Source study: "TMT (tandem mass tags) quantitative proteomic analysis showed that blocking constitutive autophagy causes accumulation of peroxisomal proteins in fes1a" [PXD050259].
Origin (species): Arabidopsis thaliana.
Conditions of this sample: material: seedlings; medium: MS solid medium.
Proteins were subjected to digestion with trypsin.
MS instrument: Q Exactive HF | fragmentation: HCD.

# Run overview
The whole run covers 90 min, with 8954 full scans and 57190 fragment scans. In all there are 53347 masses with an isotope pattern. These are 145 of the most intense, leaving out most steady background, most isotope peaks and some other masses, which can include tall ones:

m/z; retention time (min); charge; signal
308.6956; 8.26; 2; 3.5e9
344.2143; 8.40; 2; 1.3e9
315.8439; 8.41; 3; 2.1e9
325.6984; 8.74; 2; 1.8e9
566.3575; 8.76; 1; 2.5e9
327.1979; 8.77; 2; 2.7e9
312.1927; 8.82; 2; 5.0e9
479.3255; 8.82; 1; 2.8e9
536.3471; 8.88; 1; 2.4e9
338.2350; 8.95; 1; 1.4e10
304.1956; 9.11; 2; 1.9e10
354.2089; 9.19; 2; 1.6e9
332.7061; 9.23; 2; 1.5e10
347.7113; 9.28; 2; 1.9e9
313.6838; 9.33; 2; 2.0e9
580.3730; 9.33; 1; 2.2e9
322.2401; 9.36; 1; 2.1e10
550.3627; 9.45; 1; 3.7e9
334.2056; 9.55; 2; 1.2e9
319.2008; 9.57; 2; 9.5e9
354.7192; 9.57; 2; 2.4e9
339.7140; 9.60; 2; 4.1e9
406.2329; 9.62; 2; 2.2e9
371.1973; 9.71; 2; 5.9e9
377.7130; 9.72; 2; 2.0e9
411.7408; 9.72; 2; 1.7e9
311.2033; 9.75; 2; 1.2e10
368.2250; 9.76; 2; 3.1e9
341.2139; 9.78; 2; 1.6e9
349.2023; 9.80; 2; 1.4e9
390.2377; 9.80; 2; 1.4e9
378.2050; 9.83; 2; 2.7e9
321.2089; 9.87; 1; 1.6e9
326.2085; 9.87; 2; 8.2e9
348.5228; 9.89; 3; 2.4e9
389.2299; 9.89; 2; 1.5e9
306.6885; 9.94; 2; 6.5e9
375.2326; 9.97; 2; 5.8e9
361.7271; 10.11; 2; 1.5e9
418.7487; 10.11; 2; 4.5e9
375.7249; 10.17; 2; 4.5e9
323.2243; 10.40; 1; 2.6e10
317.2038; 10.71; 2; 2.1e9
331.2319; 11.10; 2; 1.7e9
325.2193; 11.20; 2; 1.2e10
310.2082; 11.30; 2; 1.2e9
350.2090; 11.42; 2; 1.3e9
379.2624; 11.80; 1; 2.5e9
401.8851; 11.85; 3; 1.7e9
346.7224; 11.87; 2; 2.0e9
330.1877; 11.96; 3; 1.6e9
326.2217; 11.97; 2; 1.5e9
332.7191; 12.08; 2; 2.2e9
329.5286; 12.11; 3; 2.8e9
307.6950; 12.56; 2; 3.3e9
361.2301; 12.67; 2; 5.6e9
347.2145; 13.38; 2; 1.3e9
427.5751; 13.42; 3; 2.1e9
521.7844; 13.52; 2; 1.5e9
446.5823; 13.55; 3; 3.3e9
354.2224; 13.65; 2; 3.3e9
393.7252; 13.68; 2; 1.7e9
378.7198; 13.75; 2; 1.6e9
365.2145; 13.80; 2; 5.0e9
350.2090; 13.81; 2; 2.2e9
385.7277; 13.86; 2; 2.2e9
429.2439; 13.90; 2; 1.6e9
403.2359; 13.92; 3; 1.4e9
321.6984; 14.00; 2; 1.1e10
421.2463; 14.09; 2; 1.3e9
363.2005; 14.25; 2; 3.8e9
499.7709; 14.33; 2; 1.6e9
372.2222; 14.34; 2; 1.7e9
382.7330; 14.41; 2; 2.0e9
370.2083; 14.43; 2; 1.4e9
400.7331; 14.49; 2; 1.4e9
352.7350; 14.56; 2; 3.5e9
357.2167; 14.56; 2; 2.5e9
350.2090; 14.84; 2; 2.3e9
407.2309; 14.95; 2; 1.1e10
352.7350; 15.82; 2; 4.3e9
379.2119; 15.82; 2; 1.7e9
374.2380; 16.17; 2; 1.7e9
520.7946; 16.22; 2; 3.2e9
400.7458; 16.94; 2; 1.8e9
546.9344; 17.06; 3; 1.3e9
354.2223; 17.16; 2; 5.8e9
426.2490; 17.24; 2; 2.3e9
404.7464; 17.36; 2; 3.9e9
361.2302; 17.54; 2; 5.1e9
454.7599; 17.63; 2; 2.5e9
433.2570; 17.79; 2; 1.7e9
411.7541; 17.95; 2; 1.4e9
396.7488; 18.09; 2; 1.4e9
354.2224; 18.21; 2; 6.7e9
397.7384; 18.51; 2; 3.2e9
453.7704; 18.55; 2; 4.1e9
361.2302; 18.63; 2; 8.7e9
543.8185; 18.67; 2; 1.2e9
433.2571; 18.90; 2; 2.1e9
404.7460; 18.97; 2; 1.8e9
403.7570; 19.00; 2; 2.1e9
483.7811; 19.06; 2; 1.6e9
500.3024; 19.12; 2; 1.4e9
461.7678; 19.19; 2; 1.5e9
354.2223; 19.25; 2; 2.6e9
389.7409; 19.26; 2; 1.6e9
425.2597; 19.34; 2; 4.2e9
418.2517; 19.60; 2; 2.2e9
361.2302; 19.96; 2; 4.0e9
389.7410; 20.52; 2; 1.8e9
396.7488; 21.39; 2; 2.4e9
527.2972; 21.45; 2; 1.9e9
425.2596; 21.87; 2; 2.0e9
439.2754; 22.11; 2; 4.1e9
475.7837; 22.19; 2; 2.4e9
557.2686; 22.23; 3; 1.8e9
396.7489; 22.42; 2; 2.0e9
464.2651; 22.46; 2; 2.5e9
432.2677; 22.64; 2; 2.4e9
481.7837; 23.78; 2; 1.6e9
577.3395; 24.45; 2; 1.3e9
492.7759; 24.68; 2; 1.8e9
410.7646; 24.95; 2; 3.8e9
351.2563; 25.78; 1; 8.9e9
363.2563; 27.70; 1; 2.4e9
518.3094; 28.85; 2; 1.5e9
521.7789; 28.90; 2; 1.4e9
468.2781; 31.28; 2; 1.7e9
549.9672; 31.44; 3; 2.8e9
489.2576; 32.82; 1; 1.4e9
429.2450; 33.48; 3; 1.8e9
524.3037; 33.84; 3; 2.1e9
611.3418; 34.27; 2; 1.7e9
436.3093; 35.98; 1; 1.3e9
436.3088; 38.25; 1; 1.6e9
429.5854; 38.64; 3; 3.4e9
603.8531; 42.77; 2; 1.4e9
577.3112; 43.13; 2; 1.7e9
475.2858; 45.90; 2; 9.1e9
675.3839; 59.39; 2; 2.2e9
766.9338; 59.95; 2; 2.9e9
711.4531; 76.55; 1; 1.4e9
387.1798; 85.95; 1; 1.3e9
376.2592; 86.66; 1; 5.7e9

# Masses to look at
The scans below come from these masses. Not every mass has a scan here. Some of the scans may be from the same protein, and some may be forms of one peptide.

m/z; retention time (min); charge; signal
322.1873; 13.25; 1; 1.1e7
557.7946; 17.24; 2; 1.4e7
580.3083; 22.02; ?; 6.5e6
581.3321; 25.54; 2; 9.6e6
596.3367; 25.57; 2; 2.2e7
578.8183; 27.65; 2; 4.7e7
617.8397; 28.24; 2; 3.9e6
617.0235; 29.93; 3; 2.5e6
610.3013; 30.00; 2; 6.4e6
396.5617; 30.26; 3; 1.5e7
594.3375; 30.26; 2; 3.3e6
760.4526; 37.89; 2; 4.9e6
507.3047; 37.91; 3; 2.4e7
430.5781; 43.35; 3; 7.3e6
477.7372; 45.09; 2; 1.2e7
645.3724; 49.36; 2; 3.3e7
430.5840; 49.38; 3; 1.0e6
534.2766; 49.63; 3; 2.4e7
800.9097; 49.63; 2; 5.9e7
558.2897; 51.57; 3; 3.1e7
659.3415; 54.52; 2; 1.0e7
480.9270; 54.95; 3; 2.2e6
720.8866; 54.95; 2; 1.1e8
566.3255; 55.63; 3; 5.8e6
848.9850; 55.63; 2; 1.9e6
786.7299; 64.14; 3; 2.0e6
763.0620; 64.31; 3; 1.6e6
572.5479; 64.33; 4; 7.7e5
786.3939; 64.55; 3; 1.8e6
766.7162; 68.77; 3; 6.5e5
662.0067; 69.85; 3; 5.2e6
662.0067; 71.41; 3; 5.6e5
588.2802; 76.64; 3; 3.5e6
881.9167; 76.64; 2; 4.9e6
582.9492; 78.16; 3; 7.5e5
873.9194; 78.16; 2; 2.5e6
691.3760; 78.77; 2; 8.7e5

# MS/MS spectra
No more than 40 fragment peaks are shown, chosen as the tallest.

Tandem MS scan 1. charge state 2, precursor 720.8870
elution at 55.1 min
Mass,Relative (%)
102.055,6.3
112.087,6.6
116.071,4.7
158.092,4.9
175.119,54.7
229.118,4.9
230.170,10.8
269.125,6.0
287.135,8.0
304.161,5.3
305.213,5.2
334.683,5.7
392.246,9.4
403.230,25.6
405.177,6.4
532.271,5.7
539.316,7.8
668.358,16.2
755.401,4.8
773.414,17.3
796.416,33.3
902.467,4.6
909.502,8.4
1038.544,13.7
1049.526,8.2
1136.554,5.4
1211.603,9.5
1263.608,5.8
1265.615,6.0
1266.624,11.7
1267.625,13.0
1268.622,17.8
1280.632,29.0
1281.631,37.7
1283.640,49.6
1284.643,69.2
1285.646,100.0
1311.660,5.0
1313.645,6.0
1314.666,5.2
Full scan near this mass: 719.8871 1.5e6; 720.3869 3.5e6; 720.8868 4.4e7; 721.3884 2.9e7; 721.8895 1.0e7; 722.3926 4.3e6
Fragment ions: 175.12: y1; 796.42: b4; 403.23: y3; 773.41: y6; 668.36: b3; 1038.54: b6; 392.25: b1; 909.50: b5; 1049.53: y8; 287.14: y2-NH3; 539.32: b2; 112.09: imm R-NH3; 405.18: int. FEQ; 102.06: imm E; 532.27: y4; 304.16: y2; 305.21: whole tag; 158.09: y1-NH3; 755.40: y6-H2O; 902.47: y7
Plausible peptides:
#1 [TMTpro]-SFEQIEVER, probability 99%
From: Gamma carbonic anhydrase 2, mitochondrial (GAMMACA2, Q9C6B3)

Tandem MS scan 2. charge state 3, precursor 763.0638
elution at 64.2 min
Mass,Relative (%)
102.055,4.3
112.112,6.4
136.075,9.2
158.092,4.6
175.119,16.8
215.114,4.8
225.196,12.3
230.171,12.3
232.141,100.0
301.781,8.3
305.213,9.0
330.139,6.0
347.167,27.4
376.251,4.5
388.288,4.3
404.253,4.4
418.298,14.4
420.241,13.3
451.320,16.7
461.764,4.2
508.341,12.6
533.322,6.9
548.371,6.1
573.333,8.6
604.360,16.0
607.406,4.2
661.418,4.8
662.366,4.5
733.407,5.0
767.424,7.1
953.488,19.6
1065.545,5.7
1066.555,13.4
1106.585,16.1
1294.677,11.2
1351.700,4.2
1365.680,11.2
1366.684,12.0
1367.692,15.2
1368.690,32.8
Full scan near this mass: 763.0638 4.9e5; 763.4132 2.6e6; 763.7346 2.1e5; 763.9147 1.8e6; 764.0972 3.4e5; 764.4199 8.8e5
Fragment ions: 175.12: y1; 1106.59: y7-H2O; 604.36: b3; 1367.69: b10 M+2; 1366.68: b10 M+1; 1365.68: b10; 305.21: whole tag; 733.41: b4; 158.09: y1-NH3; 376.25: b1; 404.25: y4^2; 102.06: imm E; 461.76: y5^2
Plausible peptides:
#1 [TMTpro]-AVEELMGESDDAK[TMTpro]ER, probability 90%
From: UDP-glycosyltransferase 73C5 (UGT73C5, Q9ZQ94) (or a close relative)

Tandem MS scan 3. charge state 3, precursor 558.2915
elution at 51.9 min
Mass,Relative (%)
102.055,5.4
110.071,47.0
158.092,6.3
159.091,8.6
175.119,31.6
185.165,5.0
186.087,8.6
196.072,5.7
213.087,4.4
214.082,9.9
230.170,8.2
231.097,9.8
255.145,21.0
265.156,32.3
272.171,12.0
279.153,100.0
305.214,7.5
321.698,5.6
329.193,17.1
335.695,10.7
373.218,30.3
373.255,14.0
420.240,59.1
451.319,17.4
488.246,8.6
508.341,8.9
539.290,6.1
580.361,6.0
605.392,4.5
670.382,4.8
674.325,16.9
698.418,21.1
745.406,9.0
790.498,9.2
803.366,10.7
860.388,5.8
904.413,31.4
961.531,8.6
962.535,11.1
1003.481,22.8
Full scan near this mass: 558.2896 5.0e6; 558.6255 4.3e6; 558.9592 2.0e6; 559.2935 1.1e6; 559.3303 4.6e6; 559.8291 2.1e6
Fragment ions: 279.15: b2^2; 420.24: b1; 110.07: imm H; 175.12: y1; 904.41: y7; 373.22: y3; 1003.48: y8; 255.15: y2-NH3; 674.33: y5; 272.17: y2; 803.37: y6; 335.70: b3^2; 231.10: int. TE; 159.09: imm W; 488.25: y4; 305.21: whole tag; 158.09: y1-NH3; 539.29: b2-H2O; 102.06: imm E; 670.38: b3; 213.09: int. TE-H2O
Plausible peptides:
#1 [TMTpro]-N[Deamidated]HIVTEWDTPR, probability 99%
From: Glycolate oxidase 2 (GLO2, Q9LRS0)

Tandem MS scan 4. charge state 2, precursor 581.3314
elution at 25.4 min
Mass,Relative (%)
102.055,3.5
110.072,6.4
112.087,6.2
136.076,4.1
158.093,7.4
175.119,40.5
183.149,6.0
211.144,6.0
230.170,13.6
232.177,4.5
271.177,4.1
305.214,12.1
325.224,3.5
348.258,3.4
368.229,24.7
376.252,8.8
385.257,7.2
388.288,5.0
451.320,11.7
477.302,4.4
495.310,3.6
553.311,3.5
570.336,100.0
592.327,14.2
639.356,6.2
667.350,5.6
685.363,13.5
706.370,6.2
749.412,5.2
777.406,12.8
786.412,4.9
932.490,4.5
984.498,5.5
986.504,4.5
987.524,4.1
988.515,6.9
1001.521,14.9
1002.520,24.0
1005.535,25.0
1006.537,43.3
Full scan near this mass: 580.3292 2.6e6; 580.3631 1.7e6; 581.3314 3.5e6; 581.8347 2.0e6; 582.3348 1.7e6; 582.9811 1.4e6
Fragment ions: 570.34: y6; 175.12: y1; 368.23: y3-NH3; 592.33: b3; 685.36: y7; 777.41: b6; 305.21: whole tag; 376.25: b1; 158.09: y1-NH3; 385.26: y3; 112.09: imm R-NH3; 706.37: b5; 211.14: int. PL; 183.15: int. PL-CO; 749.41: a6; 786.41: y8; 477.30: b2; 271.18: y2-NH3; 553.31: y6-NH3; 348.26: a1
Plausible peptides:
#1 [TMTpro]-ATN[Deamidated]GGAPLR, probability 99%
From: Protein NBR1 homolog (NBR1, Q9SB64)

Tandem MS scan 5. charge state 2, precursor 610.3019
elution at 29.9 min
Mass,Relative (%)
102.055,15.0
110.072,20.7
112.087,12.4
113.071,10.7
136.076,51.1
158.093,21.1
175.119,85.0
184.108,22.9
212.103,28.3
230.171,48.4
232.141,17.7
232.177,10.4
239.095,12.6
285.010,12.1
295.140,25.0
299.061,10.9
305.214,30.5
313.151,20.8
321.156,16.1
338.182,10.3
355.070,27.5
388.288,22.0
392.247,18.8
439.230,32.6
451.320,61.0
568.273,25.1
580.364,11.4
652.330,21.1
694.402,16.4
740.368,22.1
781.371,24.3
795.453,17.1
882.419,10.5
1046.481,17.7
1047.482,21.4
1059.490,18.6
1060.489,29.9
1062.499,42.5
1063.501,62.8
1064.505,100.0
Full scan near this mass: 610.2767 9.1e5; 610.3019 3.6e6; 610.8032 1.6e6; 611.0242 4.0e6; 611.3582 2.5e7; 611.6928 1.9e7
Fragment ions: 175.12: y1; 136.08: imm Y; 439.23: y3; 305.21: whole tag; 568.27: y4; 781.37: b4; 158.09: y1-NH3; 652.33: b3; 392.25: b1; 321.16: y2-NH3; 102.06: imm E; 112.09: imm R-NH3; 882.42: b5; 338.18: y2
Plausible peptides:
#1 [TMTpro]-SMEETYR, probability 99%
From: Starch synthase 1, chloroplastic/amyloplastic (SS1, Q9FNF2)

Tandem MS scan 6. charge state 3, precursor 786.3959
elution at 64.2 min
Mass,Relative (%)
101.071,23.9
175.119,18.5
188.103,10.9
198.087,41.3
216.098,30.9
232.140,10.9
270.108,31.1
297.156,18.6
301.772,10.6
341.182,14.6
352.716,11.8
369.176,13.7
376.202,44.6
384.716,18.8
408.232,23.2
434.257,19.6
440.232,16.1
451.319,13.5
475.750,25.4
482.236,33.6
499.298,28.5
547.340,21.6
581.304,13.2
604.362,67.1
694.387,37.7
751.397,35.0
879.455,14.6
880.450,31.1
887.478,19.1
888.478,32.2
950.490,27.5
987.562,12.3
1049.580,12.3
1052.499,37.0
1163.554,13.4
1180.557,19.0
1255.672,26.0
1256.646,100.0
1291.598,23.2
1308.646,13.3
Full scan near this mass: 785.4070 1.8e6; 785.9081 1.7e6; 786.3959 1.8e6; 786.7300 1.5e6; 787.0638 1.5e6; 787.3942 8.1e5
Fragment ions: 604.36: b3; 694.39: y6; 1052.50: y10; 751.40: b4; 482.24: y4; 880.45: y8; 950.49: b6; 101.07: imm Q; 1291.60: y12-NH3; 547.34: b2; 434.26: b1; 1180.56: y11; 175.12: y1; 879.46: b5; 581.30: y5; 232.14: y2
Plausible peptides:
#1 [TMTpro]-ELGM[Oxidation]QAVQQGDADLVSYGR, probability 99%
From: 12-oxophytodienoate reductase 3 (OPR3, Q9FUP0)

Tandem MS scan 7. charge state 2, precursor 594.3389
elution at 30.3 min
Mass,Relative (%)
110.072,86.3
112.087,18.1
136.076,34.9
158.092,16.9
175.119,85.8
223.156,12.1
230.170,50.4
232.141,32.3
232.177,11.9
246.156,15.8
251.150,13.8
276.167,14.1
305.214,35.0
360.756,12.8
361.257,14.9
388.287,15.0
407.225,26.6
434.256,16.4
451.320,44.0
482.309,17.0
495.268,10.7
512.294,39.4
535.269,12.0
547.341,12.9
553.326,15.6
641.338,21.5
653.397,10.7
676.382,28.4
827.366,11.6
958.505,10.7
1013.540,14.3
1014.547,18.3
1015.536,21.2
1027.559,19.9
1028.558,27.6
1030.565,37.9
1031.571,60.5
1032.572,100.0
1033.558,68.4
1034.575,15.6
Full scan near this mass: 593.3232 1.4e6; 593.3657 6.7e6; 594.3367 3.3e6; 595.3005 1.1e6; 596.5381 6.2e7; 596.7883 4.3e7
Fragment ions: 110.07: imm H; 175.12: y1; 512.29: y4; 305.21: whole tag; 676.38: b3; 641.34: y5; 112.09: imm R-NH3; 158.09: y1-NH3; 434.26: b1; 547.34: b2; 495.27: y4-NH3
Plausible peptides:
#1 [TMTpro]-ELESHIR, probability 35%
#2 [TMTpro]-IEEHLSR, probability 25%
The fragments do not clearly separate these candidates.
From: Protein NETWORKED 4B (NET4B, Q84VY2), if the peptide is right

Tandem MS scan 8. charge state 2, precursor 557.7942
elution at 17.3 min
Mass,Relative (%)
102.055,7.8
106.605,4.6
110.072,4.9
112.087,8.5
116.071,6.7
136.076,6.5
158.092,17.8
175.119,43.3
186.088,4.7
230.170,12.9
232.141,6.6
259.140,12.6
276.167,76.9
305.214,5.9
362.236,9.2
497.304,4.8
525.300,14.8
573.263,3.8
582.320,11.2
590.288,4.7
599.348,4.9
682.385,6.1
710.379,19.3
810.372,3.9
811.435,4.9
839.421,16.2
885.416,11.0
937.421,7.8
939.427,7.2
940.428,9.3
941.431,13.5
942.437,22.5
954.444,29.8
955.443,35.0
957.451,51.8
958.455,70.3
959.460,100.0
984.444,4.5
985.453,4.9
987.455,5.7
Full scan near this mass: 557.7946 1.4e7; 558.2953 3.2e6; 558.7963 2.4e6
Fragment ions: 276.17: y2; 175.12: y1; 710.38: b4; 158.09: y1-NH3; 839.42: b5; 525.30: b2; 259.14: y2-NH3; 582.32: b3; 362.24: b1; 112.09: imm R-NH3; 102.06: imm E; 136.08: imm Y; 682.39: a4; 305.21: whole tag; 497.30: a2; 590.29: y5; 573.26: y5-NH3
Plausible peptides:
#1 [TMTpro]-GYGQETR, probability 99%
From: Probable mitochondrial import inner membrane translocase subunit TIM21 (TIM21, Q1G3L1)

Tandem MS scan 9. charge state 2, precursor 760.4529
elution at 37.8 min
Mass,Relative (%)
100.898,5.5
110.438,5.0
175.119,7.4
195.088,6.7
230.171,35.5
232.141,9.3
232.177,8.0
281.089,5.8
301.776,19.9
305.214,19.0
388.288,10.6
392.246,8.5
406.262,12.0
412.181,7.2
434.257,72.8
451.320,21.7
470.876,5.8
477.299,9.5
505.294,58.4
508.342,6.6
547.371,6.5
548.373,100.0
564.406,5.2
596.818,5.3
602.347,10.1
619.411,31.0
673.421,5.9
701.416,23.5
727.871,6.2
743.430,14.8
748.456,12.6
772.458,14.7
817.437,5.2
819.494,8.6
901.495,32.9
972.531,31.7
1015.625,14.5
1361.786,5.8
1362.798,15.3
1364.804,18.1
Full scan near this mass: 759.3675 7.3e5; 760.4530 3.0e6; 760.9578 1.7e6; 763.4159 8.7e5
Fragment ions: 548.37: y2; 434.26: b1; 505.29: b2; 901.50: b6; 972.53: b7; 619.41: y3; 701.42: b4; 451.32: y1; 305.21: whole tag; 772.46: b5; 748.46: y4; 406.26: a1; 602.35: b3; 477.30: a2; 819.49: y5; 673.42: a4
Plausible peptides:
#1 [TMTpro]-EAPVAEAPK[TMTpro], probability 99%
From: Probable elongation factor 1-gamma 1 (At1g09640, O04487)

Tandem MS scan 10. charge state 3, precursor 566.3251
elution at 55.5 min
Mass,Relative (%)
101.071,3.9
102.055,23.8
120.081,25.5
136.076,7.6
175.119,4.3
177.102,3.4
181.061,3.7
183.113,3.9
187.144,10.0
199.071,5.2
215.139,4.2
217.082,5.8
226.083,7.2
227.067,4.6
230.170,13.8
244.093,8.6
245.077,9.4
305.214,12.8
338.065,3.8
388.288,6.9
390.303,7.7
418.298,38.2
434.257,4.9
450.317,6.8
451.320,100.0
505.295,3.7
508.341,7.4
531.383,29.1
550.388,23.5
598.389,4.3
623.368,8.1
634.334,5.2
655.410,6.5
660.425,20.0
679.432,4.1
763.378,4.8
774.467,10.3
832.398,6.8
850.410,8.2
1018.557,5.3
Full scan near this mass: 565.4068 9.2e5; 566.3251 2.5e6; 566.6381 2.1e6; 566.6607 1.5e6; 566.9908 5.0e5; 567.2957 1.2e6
Fragment ions: 451.32: y1; 418.30: b1; 531.38: b2; 102.06: imm E; 550.39: y2; 660.43: b3; 305.21: whole tag; 774.47: b4; 245.08: int. ED; 244.09: int. EN; 390.30: a1; 226.08: int. EN-H2O; 217.08: int. ED-CO; 227.07: int. ED-H2O; 679.43: y3
Plausible peptides:
#1 [TMTpro]-LIENEDEVK[TMTpro], probability 99%
From: Uncharacterized protein F9D24.20 (ECAP, Q9M2K5)

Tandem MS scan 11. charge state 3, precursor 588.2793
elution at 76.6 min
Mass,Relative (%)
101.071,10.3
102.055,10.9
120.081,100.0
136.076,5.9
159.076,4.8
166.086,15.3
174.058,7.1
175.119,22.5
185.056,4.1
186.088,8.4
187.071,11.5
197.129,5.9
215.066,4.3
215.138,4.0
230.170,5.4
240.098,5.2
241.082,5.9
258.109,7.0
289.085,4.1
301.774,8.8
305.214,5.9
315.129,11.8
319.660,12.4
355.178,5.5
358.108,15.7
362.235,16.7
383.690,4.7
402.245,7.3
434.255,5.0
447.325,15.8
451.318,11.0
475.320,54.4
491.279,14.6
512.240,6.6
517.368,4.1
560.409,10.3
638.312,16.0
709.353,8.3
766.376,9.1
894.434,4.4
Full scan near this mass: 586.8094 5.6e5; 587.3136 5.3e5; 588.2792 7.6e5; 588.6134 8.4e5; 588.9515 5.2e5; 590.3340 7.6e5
Fragment ions: 120.08: imm F; 638.31: b3; 166.09: y1; 491.28: b2; 315.13: int. GQE; 102.06: imm E; 101.07: imm Q; 766.38: b5; 709.35: b4; 305.21: whole tag; 434.26: b1; 894.43: b6
Plausible peptides:
#1 [TMTpro]-EGM[Oxidation]AGQELGEQFF, probability 99%
From: Divinyl chlorophyllide a 8-vinyl-reductase, chloroplastic (DVR, Q1H537)

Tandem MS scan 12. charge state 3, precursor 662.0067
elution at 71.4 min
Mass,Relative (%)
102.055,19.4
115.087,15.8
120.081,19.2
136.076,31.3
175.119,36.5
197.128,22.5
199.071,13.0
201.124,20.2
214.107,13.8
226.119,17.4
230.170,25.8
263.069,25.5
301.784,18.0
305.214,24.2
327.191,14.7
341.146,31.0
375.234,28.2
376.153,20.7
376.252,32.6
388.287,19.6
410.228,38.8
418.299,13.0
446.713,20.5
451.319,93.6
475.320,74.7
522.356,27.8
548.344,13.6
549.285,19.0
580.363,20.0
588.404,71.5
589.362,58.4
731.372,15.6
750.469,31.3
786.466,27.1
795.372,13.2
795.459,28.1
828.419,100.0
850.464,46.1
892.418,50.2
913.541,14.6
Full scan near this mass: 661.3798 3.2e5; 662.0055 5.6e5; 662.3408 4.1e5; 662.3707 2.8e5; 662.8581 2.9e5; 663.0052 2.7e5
Fragment ions: 828.42: y8-CH4SO; 475.32: b2; 588.40: b3; 892.42: y8; 850.46: b5; 175.12: y1; 376.25: b1; 375.23: y3; 786.47: b5-CH4SO; 305.21: whole tag; 376.15: int. LM[Oxidation]D; 446.71: y8^2; 102.06: imm E; 731.37: y7-CH4SO; 795.37: y7
Plausible peptides:
#1 [TMTpro]-AVLM[Oxidation]DLEPGTM[Oxidation]DSLR, probability 50%
#2 [TMTpro]-AVLM[Oxidation]DLEPGTM[Oxidation]DSIR, probability 50%
I/L variants: identical fragment masses.
From: Tubulin beta-3 chain (TUBB3, Q9ASR0) (or a close relative)

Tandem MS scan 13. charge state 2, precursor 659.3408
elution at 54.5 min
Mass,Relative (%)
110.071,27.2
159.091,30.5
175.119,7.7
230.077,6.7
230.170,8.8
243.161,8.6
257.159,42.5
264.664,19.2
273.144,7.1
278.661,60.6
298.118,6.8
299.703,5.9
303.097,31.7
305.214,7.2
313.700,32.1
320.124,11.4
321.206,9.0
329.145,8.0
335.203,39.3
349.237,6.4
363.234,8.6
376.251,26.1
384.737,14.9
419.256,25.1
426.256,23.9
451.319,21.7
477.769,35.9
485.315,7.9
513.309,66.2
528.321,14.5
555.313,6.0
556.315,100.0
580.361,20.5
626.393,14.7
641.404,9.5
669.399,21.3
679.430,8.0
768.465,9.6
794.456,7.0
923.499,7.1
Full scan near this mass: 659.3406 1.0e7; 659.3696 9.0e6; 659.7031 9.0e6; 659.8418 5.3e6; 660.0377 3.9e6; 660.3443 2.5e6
Fragment ions: 556.32: b2; 159.09: imm W; 110.07: imm H; 419.26: b1; 426.26: b5-H2O^2; 669.40: b3; 384.74: b4^2; 528.32: a2; 320.12: y2; 768.47: b4; 641.40: a3; 305.21: whole tag
Plausible peptides:
#1 [TMTpro]-NHIVTEWD, probability 98%
From: Glycolate oxidase 2 (GLO2, Q9LRS0)

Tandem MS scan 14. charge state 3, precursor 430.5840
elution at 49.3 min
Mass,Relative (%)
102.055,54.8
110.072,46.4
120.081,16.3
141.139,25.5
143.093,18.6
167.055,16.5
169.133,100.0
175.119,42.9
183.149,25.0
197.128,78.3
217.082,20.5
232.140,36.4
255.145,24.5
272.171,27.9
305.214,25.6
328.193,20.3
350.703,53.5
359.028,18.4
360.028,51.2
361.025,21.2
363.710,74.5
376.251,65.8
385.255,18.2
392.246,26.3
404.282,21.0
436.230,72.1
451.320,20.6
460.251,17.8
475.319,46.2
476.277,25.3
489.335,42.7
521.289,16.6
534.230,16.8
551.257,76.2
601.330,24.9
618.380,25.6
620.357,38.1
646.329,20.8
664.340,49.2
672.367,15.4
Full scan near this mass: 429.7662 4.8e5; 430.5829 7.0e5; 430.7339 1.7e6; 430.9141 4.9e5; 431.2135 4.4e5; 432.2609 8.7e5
Fragment ions: 376.25: b1; 102.06: imm E; 175.12: y1; 489.34: b2; 272.17: y2; 305.21: whole tag; 618.38: b3; 601.33: y5; 255.15: y2-NH3; 385.26: y3; 672.37: y6
Plausible peptides:
#1 [TMTpro]-ALEASEIPR, probability 99%
From: 12-oxophytodienoate reductase 3 (OPR3, Q9FUP0)

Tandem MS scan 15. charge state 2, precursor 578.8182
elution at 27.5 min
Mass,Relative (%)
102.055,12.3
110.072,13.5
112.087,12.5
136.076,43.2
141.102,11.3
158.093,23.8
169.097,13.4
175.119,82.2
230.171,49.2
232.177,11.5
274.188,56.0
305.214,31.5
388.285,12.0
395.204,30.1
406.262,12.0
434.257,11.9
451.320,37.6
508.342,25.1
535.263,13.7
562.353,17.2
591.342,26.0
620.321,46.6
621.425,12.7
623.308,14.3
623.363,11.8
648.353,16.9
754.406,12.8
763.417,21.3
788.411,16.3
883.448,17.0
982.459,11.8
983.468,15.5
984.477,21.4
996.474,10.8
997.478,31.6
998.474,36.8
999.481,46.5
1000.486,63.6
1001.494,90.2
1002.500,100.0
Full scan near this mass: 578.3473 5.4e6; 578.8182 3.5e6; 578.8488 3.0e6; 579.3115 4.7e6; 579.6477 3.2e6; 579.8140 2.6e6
Fragment ions: 175.12: y1; 274.19: y2; 136.08: imm Y; 305.21: whole tag; 591.34: b3; 158.09: y1-NH3; 883.45: b5; 754.41: b4; 112.09: imm R-NH3; 102.06: imm E; 406.26: b1
Plausible peptides:
#1 [TMTpro]-TANYEVR, probability 95%
From: SOUL heme-binding family protein (HBP5, F4K452)

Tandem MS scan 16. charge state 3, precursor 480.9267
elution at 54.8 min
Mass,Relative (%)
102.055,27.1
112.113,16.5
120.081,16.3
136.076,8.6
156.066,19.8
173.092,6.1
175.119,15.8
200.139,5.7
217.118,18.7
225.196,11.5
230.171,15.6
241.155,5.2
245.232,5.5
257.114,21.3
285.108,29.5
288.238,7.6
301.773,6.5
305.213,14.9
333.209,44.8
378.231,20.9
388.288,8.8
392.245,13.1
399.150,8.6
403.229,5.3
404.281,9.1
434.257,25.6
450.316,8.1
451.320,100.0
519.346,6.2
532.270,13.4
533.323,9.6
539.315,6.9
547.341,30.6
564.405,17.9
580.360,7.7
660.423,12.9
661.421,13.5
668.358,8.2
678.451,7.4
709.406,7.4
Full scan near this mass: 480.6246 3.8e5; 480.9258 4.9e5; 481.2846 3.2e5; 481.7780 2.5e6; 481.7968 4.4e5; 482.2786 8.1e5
Same neutral mass as scan 1, at another charge and at about the same time. The peaks in common include that scan's b1, b2, b3, y1, y3 and y4.
Fragment ions: 102.06: imm E; 120.08: imm F; 175.12: y1; 305.21: whole tag; 532.27: y4; 392.25: b1; 668.36: b3; 539.32: b2; 403.23: y3
Plausible peptides:
#1 [TMTpro]-SFEQIEVER, probability 90%
From: Gamma carbonic anhydrase 2, mitochondrial (GAMMACA2, Q9C6B3)

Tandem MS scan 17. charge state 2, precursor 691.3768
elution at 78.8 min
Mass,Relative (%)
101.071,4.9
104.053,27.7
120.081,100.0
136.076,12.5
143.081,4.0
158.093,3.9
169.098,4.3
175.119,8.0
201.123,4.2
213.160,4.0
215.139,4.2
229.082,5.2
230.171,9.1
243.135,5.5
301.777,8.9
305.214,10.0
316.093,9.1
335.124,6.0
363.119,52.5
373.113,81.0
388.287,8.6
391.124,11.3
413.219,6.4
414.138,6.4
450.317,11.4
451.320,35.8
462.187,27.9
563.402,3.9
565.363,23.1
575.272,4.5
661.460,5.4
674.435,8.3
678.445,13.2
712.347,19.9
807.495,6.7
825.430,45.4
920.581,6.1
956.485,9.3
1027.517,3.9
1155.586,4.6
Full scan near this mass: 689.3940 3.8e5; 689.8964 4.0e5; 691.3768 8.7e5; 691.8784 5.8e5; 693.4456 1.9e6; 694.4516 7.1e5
Fragment ions: none
Plausible peptides: no peptide assigned

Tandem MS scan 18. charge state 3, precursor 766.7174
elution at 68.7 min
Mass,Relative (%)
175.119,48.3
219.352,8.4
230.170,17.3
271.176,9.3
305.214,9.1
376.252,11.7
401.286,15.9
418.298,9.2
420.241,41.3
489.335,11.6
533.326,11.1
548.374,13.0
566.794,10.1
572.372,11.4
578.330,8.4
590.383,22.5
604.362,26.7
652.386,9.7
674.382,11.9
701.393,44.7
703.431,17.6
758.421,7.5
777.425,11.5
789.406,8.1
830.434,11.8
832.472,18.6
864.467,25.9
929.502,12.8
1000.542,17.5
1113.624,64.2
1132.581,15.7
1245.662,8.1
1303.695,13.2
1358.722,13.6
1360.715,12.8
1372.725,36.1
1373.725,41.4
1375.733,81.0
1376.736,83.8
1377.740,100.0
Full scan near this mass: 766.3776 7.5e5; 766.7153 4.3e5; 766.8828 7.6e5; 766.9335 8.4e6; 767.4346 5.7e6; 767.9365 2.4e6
Fragment ions: 175.12: y1; 674.38: y6; 777.43: b4; 418.30: b1; 305.21: whole tag; 578.33: b2; 789.41: y7
Plausible peptides:
#1 [TMTpro]-IC[Carbamidomethyl]AQINNDEFN[Deamidated]GTEIVR, probability 65%
From: TOM1-like protein 2 (TOL2, Q9LNC6), if the peptide is right

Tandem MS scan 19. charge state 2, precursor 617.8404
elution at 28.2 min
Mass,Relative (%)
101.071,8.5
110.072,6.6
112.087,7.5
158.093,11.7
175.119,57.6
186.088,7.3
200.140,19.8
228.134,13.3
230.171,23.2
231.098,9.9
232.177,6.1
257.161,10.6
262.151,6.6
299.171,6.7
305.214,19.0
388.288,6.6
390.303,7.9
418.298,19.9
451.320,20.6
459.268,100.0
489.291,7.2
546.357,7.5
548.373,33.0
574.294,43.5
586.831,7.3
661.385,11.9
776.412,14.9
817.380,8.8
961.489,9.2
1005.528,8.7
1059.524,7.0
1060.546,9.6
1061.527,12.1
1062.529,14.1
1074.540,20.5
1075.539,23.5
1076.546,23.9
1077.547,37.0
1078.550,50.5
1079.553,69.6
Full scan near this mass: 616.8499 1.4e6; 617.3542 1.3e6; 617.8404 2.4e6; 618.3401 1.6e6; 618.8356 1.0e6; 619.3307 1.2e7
Fragment ions: 459.27: y4; 175.12: y1; 574.29: y5; 418.30: b1; 305.21: whole tag; 776.41: b4; 661.39: b3; 158.09: y1-NH3; 257.16: y2-NH3; 961.49: b6; 817.38: y7; 101.07: imm Q; 390.30: a1; 546.36: b2; 112.09: imm R-NH3
Plausible peptides:
#1 [TMTpro]-IQDDGQVR, probability 99%
From: Probable mitochondrial import inner membrane translocase subunit TIM21 (TIM21, Q1G3L1)

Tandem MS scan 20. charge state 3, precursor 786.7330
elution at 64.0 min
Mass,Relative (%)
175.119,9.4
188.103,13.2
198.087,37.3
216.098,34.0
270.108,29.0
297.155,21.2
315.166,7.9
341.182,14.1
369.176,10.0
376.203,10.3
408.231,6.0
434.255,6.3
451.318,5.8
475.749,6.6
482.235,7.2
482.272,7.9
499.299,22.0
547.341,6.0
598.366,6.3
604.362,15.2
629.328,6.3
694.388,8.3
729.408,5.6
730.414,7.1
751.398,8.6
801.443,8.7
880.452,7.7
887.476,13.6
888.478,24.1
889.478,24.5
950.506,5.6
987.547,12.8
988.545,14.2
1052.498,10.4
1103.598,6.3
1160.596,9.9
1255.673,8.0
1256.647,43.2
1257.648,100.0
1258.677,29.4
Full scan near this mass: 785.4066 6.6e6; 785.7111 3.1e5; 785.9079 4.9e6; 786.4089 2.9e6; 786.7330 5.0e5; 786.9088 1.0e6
Fragment ions: 604.36: b3; 1052.50: y10; 1160.60: b8-NH3; 175.12: y1; 751.40: b4; 694.39: y6; 880.45: y8; 482.24: y4; 434.26: b1; 547.34: b2
Plausible peptides:
#1 [TMTpro]-ELGM[Oxidation]QAVQQGDADLVSYGR as its M+1 isotope, probability 98%
From: 12-oxophytodienoate reductase 3 (OPR3, Q9FUP0)

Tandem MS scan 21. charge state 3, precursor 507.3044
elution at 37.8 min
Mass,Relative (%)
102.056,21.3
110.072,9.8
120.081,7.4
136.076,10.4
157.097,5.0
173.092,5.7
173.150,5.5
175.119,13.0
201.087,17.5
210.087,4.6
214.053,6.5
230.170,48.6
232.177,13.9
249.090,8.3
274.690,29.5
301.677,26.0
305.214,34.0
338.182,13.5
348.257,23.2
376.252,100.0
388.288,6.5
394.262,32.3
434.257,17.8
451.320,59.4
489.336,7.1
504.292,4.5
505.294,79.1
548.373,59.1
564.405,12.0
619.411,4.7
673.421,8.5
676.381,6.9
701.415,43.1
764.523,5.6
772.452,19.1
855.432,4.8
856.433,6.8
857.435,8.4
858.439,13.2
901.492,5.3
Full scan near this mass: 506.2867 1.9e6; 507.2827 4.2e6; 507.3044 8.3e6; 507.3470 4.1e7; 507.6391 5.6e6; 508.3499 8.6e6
The same neutral mass as scan 9, in a different charge state and at about the same time. Shared peaks include that scan's b1, b2, b4, b5, b6, y1, y2 and y3.
Fragment ions: 505.29: b2; 451.32: y1; 548.37: y2; 701.42: b4; 305.21: whole tag; 274.69: y2^2; 102.06: imm E; 772.45: b5; 434.26: b1; 673.42: a4; 901.49: b6; 619.41: y3
Plausible peptides:
#1 [TMTpro]-EAPVAEAPK[TMTpro], probability 99%
From: Probable elongation factor 1-gamma 1 (At1g09640, O04487)

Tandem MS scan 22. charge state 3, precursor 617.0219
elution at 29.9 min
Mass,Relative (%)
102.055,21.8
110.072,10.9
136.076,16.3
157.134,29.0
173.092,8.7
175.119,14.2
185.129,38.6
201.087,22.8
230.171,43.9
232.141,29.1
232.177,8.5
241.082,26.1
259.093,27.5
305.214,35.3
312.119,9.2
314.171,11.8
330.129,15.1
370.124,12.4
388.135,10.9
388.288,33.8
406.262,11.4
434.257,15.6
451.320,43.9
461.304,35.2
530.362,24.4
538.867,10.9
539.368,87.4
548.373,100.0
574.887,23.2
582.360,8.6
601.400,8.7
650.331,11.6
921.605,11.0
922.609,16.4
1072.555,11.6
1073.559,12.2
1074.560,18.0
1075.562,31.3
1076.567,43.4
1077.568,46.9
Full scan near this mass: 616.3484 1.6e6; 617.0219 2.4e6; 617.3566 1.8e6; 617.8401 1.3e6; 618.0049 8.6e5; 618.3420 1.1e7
Fragment ions: 548.37: y2; 539.37: y4^2; 451.32: y1; 185.13: b2; 305.21: whole tag; 157.13: a2; 530.36: y2-H2O; 574.89: y5^2; 102.06: imm E; 330.13: int. AEE; 370.12: int. EEE-H2O; 314.17: b3; 388.14: int. EEE; 312.12: int. AEE-H2O; 601.40: int. APK[TMTpro]
Plausible peptides:
#1 LAEEEEAPK[TMTpro]PK[TMTpro], probability 99%
From: Probable elongation factor 1-gamma 1 (At1g09640, O04487)

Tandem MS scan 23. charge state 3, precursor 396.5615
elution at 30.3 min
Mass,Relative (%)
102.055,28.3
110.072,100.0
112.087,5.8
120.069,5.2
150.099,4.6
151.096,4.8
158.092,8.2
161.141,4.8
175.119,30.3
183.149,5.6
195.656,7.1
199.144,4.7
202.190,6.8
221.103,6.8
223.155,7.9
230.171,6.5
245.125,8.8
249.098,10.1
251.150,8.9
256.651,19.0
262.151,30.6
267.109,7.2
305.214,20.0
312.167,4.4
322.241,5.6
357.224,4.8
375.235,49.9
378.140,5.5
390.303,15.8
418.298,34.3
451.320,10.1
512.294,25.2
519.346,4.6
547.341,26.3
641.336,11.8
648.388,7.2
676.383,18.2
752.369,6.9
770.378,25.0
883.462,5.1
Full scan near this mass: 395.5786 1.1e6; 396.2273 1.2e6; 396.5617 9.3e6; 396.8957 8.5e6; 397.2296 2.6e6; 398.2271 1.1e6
Fragment ions: 110.07: imm H; 375.24: y3; 418.30: b1; 262.15: y2; 175.12: y1; 102.06: imm E; 547.34: b2; 512.29: y4; 770.38: y6; 305.21: whole tag; 256.65: y4^2; 676.38: b3; 390.30: a1; 641.34: y5; 249.10: int. EH-H2O; 251.15: int. HL; 245.13: y2-NH3; 158.09: y1-NH3; 223.16: int. HL-CO; 648.39: a3; 267.11: int. EH; 752.37: y6-H2O; 112.09: imm R-NH3; 357.22: y3-H2O; 519.35: a2; 312.17: y5-H2O^2
Plausible peptides:
#1 [TMTpro]-IEEHLSR, probability 99%
From: Gamma carbonic anhydrase 2, mitochondrial (GAMMACA2, Q9C6B3)

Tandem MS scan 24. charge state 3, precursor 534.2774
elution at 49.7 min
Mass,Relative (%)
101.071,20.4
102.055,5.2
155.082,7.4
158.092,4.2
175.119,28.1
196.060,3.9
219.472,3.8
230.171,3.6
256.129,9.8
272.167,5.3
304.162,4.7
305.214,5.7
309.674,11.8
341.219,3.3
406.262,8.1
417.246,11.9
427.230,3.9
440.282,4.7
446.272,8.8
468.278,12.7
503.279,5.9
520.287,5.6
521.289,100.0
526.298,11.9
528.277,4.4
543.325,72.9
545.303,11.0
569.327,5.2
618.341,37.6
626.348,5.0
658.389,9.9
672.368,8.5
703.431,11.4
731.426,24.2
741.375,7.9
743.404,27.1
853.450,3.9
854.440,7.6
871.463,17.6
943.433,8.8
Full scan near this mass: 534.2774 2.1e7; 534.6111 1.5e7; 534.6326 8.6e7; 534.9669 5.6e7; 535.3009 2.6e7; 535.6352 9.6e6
Fragment ions: 175.12: y1; 101.07: imm Q; 468.28: b1; 417.25: y3; 545.30: y4; 658.39: y5; 943.43: b6; 741.38: b4; 305.21: whole tag; 102.06: imm E; 569.33: b2; 626.35: b3; 304.16: y2; 440.28: a1; 528.28: precursor-H2O^3; 158.09: y1-NH3
Plausible peptides:
#1 [TMTpro]-YTGDSDLQLER, probability 99%
From: Tubulin beta-3 chain (TUBB3, Q9ASR0)
Probable second peptide in the scan: [TMTpro]-TDPLQAEPGTIR (3+), giving 446.27: y4; 521.29: b2; 543.33: y5; 618.34: b3; 672.37: y6; 731.43: b4; 743.40: y7; 871.46: y8

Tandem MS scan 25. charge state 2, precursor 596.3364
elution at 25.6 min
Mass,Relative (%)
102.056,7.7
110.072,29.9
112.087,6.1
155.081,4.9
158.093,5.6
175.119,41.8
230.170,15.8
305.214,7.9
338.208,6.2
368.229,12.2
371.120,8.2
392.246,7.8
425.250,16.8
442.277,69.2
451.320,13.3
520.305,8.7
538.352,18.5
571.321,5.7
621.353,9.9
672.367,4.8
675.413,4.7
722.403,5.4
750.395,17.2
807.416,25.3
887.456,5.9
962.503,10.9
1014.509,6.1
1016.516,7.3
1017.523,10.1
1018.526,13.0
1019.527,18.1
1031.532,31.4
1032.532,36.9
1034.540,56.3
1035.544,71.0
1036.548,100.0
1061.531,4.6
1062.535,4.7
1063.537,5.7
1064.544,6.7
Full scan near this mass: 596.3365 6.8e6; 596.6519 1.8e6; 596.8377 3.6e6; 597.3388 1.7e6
Fragment ions: 175.12: y1; 807.42: b5; 368.23: y3-NH3; 305.21: whole tag; 392.25: b1; 102.06: imm E; 112.09: imm R-NH3; 158.09: y1-NH3
Plausible peptides:
#1 [TMTpro]-SANETLPR, probability 50%
From: Golgin candidate 2 (GC2, B0F9L7), if the peptide is right

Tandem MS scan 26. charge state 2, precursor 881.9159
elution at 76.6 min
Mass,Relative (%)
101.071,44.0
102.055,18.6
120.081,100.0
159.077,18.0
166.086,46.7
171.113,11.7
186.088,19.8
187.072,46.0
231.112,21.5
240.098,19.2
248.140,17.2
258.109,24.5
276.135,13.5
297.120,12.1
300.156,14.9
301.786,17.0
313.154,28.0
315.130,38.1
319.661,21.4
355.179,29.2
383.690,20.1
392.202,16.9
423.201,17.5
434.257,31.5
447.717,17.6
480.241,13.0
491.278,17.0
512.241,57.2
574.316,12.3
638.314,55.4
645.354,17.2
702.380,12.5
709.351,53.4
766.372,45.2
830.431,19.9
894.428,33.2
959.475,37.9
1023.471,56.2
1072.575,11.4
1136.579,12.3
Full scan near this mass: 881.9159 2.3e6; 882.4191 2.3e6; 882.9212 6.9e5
Same neutral mass as scan 11, at another charge and at about the same time. Shared peaks include that scan's b1, b2, b3, b4, b5, b6 and y1.
Fragment ions: 120.08: imm F; 1023.47: b7; 638.31: b3; 709.35: b4; 166.09: y1; 187.07: int. GE; 766.37: b5; 101.07: imm Q; 315.13: int. GQE; 959.48: b7-CH4SO; 894.43: b6; 434.26: b1; 313.15: y2; 258.11: int. QE; 830.43: b6-CH4SO; 186.09: int. GQ; 240.10: int. QE-H2O; 102.06: imm E; 159.08: int. GE-CO; 423.20: y3-H2O; 645.35: b4-CH4SO; 248.14: int. QF-CO; 491.28: b2; 300.16: int. ELG; 276.14: int. QF; 574.32: b3-CH4SO; 297.12: int. GQE-H2O; 171.11: int. LG
Plausible peptides:
#1 [TMTpro]-EGM[Oxidation]AGQELGEQFF, probability 99%
From: Divinyl chlorophyllide a 8-vinyl-reductase, chloroplastic (DVR, Q1H537)

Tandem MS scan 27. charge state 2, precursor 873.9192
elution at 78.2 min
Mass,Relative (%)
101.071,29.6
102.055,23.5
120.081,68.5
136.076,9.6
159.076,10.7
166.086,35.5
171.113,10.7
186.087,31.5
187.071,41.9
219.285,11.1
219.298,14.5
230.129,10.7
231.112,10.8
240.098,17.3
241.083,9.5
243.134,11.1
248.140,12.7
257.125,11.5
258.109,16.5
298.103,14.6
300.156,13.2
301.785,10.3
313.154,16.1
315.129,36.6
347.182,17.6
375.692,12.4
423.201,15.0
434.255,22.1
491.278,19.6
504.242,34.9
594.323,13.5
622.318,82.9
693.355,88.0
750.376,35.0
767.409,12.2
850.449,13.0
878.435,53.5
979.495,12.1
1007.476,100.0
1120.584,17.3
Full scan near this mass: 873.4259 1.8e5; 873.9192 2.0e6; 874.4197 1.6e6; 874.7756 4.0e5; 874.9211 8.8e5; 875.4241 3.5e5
Against scan 11, this peptide measures about 15.99 Da lighter. The peaks in common include that scan's b1, b2 and y1. Shifted by that mass: scan 11's b3 to 622.32, b4 to 693.36, b5 to 750.38, b6 to 878.44.
Fragment ions: 1007.48: b7; 693.36: b4; 622.32: b3; 120.08: imm F; 878.44: b6; 187.07: int. GE; 315.13: int. GQE; 166.09: y1; 750.38: b5; 186.09: int. GQ; 101.07: imm Q; 102.06: imm E; 434.26: b1; 491.28: b2; 240.10: int. QE-H2O; 258.11: int. QE; 313.15: y2; 423.20: y3-H2O; 594.32: a3; 300.16: int. ELG; 257.13: int. AGQ; 243.13: int. EL; 159.08: int. GE-CO; 171.11: int. LG
Plausible peptides:
#1 [TMTpro]-EGMAGQELGEQFF, probability 99%
From: Divinyl chlorophyllide a 8-vinyl-reductase, chloroplastic (DVR, Q1H537)

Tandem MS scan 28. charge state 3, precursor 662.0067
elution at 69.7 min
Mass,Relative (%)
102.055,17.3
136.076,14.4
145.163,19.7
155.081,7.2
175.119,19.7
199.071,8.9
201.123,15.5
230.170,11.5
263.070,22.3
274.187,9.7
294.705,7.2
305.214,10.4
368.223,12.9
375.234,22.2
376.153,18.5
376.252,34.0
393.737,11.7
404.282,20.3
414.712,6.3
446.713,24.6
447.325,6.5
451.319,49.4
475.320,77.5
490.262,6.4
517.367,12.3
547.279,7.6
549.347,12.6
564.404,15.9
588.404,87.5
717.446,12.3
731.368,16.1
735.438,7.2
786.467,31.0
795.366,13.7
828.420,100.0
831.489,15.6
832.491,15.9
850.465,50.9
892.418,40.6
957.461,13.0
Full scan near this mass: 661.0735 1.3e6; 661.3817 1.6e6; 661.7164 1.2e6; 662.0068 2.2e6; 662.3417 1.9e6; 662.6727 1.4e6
Fragment ions: 828.42: y8-CH4SO; 588.40: b3; 475.32: b2; 850.47: b5; 892.42: y8; 376.25: b1; 786.47: b5-CH4SO; 446.71: y8^2; 263.07: int. M[Oxidation]D; 375.23: y3; 175.12: y1; 376.15: int. LM[Oxidation]D; 102.06: imm E; 731.37: y7-CH4SO; 201.12: int. SL; 795.37: y7; 957.46: y9-CH4SO; 305.21: whole tag; 155.08: int. PG; 735.44: b4; 447.33: a2; 490.26: y4; 414.71: y8-CH4SO^2
Plausible peptides:
#1 [TMTpro]-AVLM[Oxidation]DLEPGTM[Oxidation]DSLR, probability 50%
#2 [TMTpro]-AVLM[Oxidation]DLEPGTM[Oxidation]DSIR, probability 50%
I/L variants: identical fragment masses.
From: Tubulin beta-3 chain (TUBB3, Q9ASR0) (or a close relative)

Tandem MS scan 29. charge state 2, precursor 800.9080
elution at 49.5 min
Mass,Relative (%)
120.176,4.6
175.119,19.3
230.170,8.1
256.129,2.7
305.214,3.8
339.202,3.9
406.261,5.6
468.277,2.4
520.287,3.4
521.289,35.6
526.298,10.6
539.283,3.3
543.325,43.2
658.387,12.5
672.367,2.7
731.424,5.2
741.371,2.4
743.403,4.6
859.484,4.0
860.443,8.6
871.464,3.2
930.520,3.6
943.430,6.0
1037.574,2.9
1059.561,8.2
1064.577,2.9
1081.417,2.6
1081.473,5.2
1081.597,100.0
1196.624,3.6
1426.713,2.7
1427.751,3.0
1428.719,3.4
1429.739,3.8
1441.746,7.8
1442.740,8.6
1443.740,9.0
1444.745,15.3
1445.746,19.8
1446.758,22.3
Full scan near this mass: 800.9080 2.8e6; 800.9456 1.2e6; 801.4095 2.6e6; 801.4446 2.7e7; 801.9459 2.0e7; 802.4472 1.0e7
Same neutral mass as scan 24, at another charge and at about the same time. Shared peaks include scan 24's b1, b4, b6, y1 and y5.
Fragment ions: 175.12: y1; 658.39: y5; 860.44: y7; 943.43: b6; 305.21: whole tag; 741.37: b4; 468.28: b1
Plausible peptides:
#1 [TMTpro]-YTGDSDLQLER, probability 90%
From: Tubulin beta-3 chain (TUBB3, Q9ASR0)
Probable second peptide in the scan: [TMTpro]-TDPLQAEPGTIR (2+), giving 521.29: b2; 543.33: y5; 672.37: y6; 731.42: b4; 743.40: y7; 859.48: b5; 871.46: y8; 930.52: b6; 1059.56: b7; 1081.60: y10; 1196.62: y11

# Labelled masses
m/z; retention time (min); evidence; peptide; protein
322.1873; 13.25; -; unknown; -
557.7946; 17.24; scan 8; [TMTpro]-GYGQETR; TIM21
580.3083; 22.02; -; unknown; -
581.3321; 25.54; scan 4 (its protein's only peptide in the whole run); [TMTpro]-ATN[Deamidated]GGAPLR; NBR1 (rests on one peptide)
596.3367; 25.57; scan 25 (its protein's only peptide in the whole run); [TMTpro]-SANETLPR (uncertain); GC2, if the peptide is right (rests on one peptide)
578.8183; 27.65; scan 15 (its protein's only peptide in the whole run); [TMTpro]-TANYEVR; HBP5 (rests on one peptide)
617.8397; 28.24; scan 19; [TMTpro]-IQDDGQVR; TIM21
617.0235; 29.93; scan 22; LAEEEEAPK[TMTpro]PK[TMTpro]; At1g09640
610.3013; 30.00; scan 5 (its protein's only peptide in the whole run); [TMTpro]-SMEETYR; SS1 (rests on one peptide)
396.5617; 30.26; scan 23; [TMTpro]-IEEHLSR; GAMMACA2
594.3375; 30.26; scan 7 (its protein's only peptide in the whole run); [TMTpro]-ELESHIR (only a guess); NET4B, if the peptide is right (rests on one peptide)
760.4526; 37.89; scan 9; [TMTpro]-EAPVAEAPK[TMTpro]; At1g09640
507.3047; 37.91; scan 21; [TMTpro]-EAPVAEAPK[TMTpro]; At1g09640
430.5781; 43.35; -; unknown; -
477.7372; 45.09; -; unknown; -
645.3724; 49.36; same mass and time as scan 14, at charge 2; [TMTpro]-ALEASEIPR; OPR3
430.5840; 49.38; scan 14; [TMTpro]-ALEASEIPR; OPR3
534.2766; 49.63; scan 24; [TMTpro]-YTGDSDLQLER; TUBB3
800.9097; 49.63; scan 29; [TMTpro]-YTGDSDLQLER; TUBB3
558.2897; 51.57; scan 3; [TMTpro]-N[Deamidated]HIVTEWDTPR; GLO2
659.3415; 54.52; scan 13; [TMTpro]-NHIVTEWD; GLO2
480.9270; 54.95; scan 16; [TMTpro]-SFEQIEVER; GAMMACA2
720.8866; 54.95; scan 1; [TMTpro]-SFEQIEVER; GAMMACA2
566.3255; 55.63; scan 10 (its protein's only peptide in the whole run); [TMTpro]-LIENEDEVK[TMTpro]; ECAP (rests on one peptide)
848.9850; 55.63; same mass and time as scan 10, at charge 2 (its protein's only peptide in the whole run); [TMTpro]-LIENEDEVK[TMTpro]; ECAP (rests on one peptide)
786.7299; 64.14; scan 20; [TMTpro]-ELGM[Oxidation]QAVQQGDADLVSYGR as its M+1 isotope; OPR3
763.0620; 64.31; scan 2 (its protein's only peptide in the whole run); [TMTpro]-AVEELMGESDDAK[TMTpro]ER; UGT73C5 (or a close relative) (rests on one peptide)
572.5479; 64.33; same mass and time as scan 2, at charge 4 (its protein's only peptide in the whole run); [TMTpro]-AVEELMGESDDAK[TMTpro]ER; UGT73C5 (or a close relative) (rests on one peptide)
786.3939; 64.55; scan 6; [TMTpro]-ELGM[Oxidation]QAVQQGDADLVSYGR; OPR3
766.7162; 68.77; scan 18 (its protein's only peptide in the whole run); [TMTpro]-IC[Carbamidomethyl]AQINNDEFN[Deamidated]GTEIVR (uncertain); TOL2, if the peptide is right (rests on one peptide)
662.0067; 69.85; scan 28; [TMTpro]-AVLM[Oxidation]DLEPGTM[Oxidation]DSLR (I or L uncertain); TUBB3 (or a close relative)
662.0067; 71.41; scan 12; [TMTpro]-AVLM[Oxidation]DLEPGTM[Oxidation]DSLR (I or L uncertain); TUBB3 (or a close relative)
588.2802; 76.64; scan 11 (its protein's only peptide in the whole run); [TMTpro]-EGM[Oxidation]AGQELGEQFF; DVR (rests on one peptide)
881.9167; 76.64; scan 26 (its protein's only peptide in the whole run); [TMTpro]-EGM[Oxidation]AGQELGEQFF; DVR (rests on one peptide)
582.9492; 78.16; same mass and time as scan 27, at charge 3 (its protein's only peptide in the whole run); [TMTpro]-EGMAGQELGEQFF; DVR (rests on one peptide)
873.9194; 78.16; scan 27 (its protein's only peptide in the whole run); [TMTpro]-EGMAGQELGEQFF; DVR (rests on one peptide)
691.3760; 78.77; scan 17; unknown; -

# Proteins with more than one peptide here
- Scans 1, 16 and 23: 2 peptides of Gamma carbonic anhydrase 2, mitochondrial (GAMMACA2, Q9C6B3). These scans cover residues 35-41 and 221-229 of its 278 residues.
- Scans 3 and 13: 2 peptides of Glycolate oxidase 2 (GLO2, Q9LRS0). These scans cover residues 352-362 of its 367 residues.
- Scans 6, 14 and 20: 2 peptides of 12-oxophytodienoate reductase 3 (OPR3, Q9FUP0). These scans cover residues 155-163 and 326-344 of its 391 residues.
- Scans 8 and 19: 2 peptides of Probable mitochondrial import inner membrane translocase subunit TIM21 (TIM21, Q1G3L1). These scans cover residues 172-179 and 188-194 of its 269 residues.
- Scans 9, 21 and 22: 2 peptides of Probable elongation factor 1-gamma 1 (At1g09640, O04487). These scans cover residues 234-253 of its 414 residues.
- Scans 12, 24, 28 and 29: 2 peptides of Tubulin beta-3 chain (TUBB3, Q9ASR0). These scans cover residues 36-46 and 63-77 of its 450 residues. 1 of the peptides could also come from a close relative.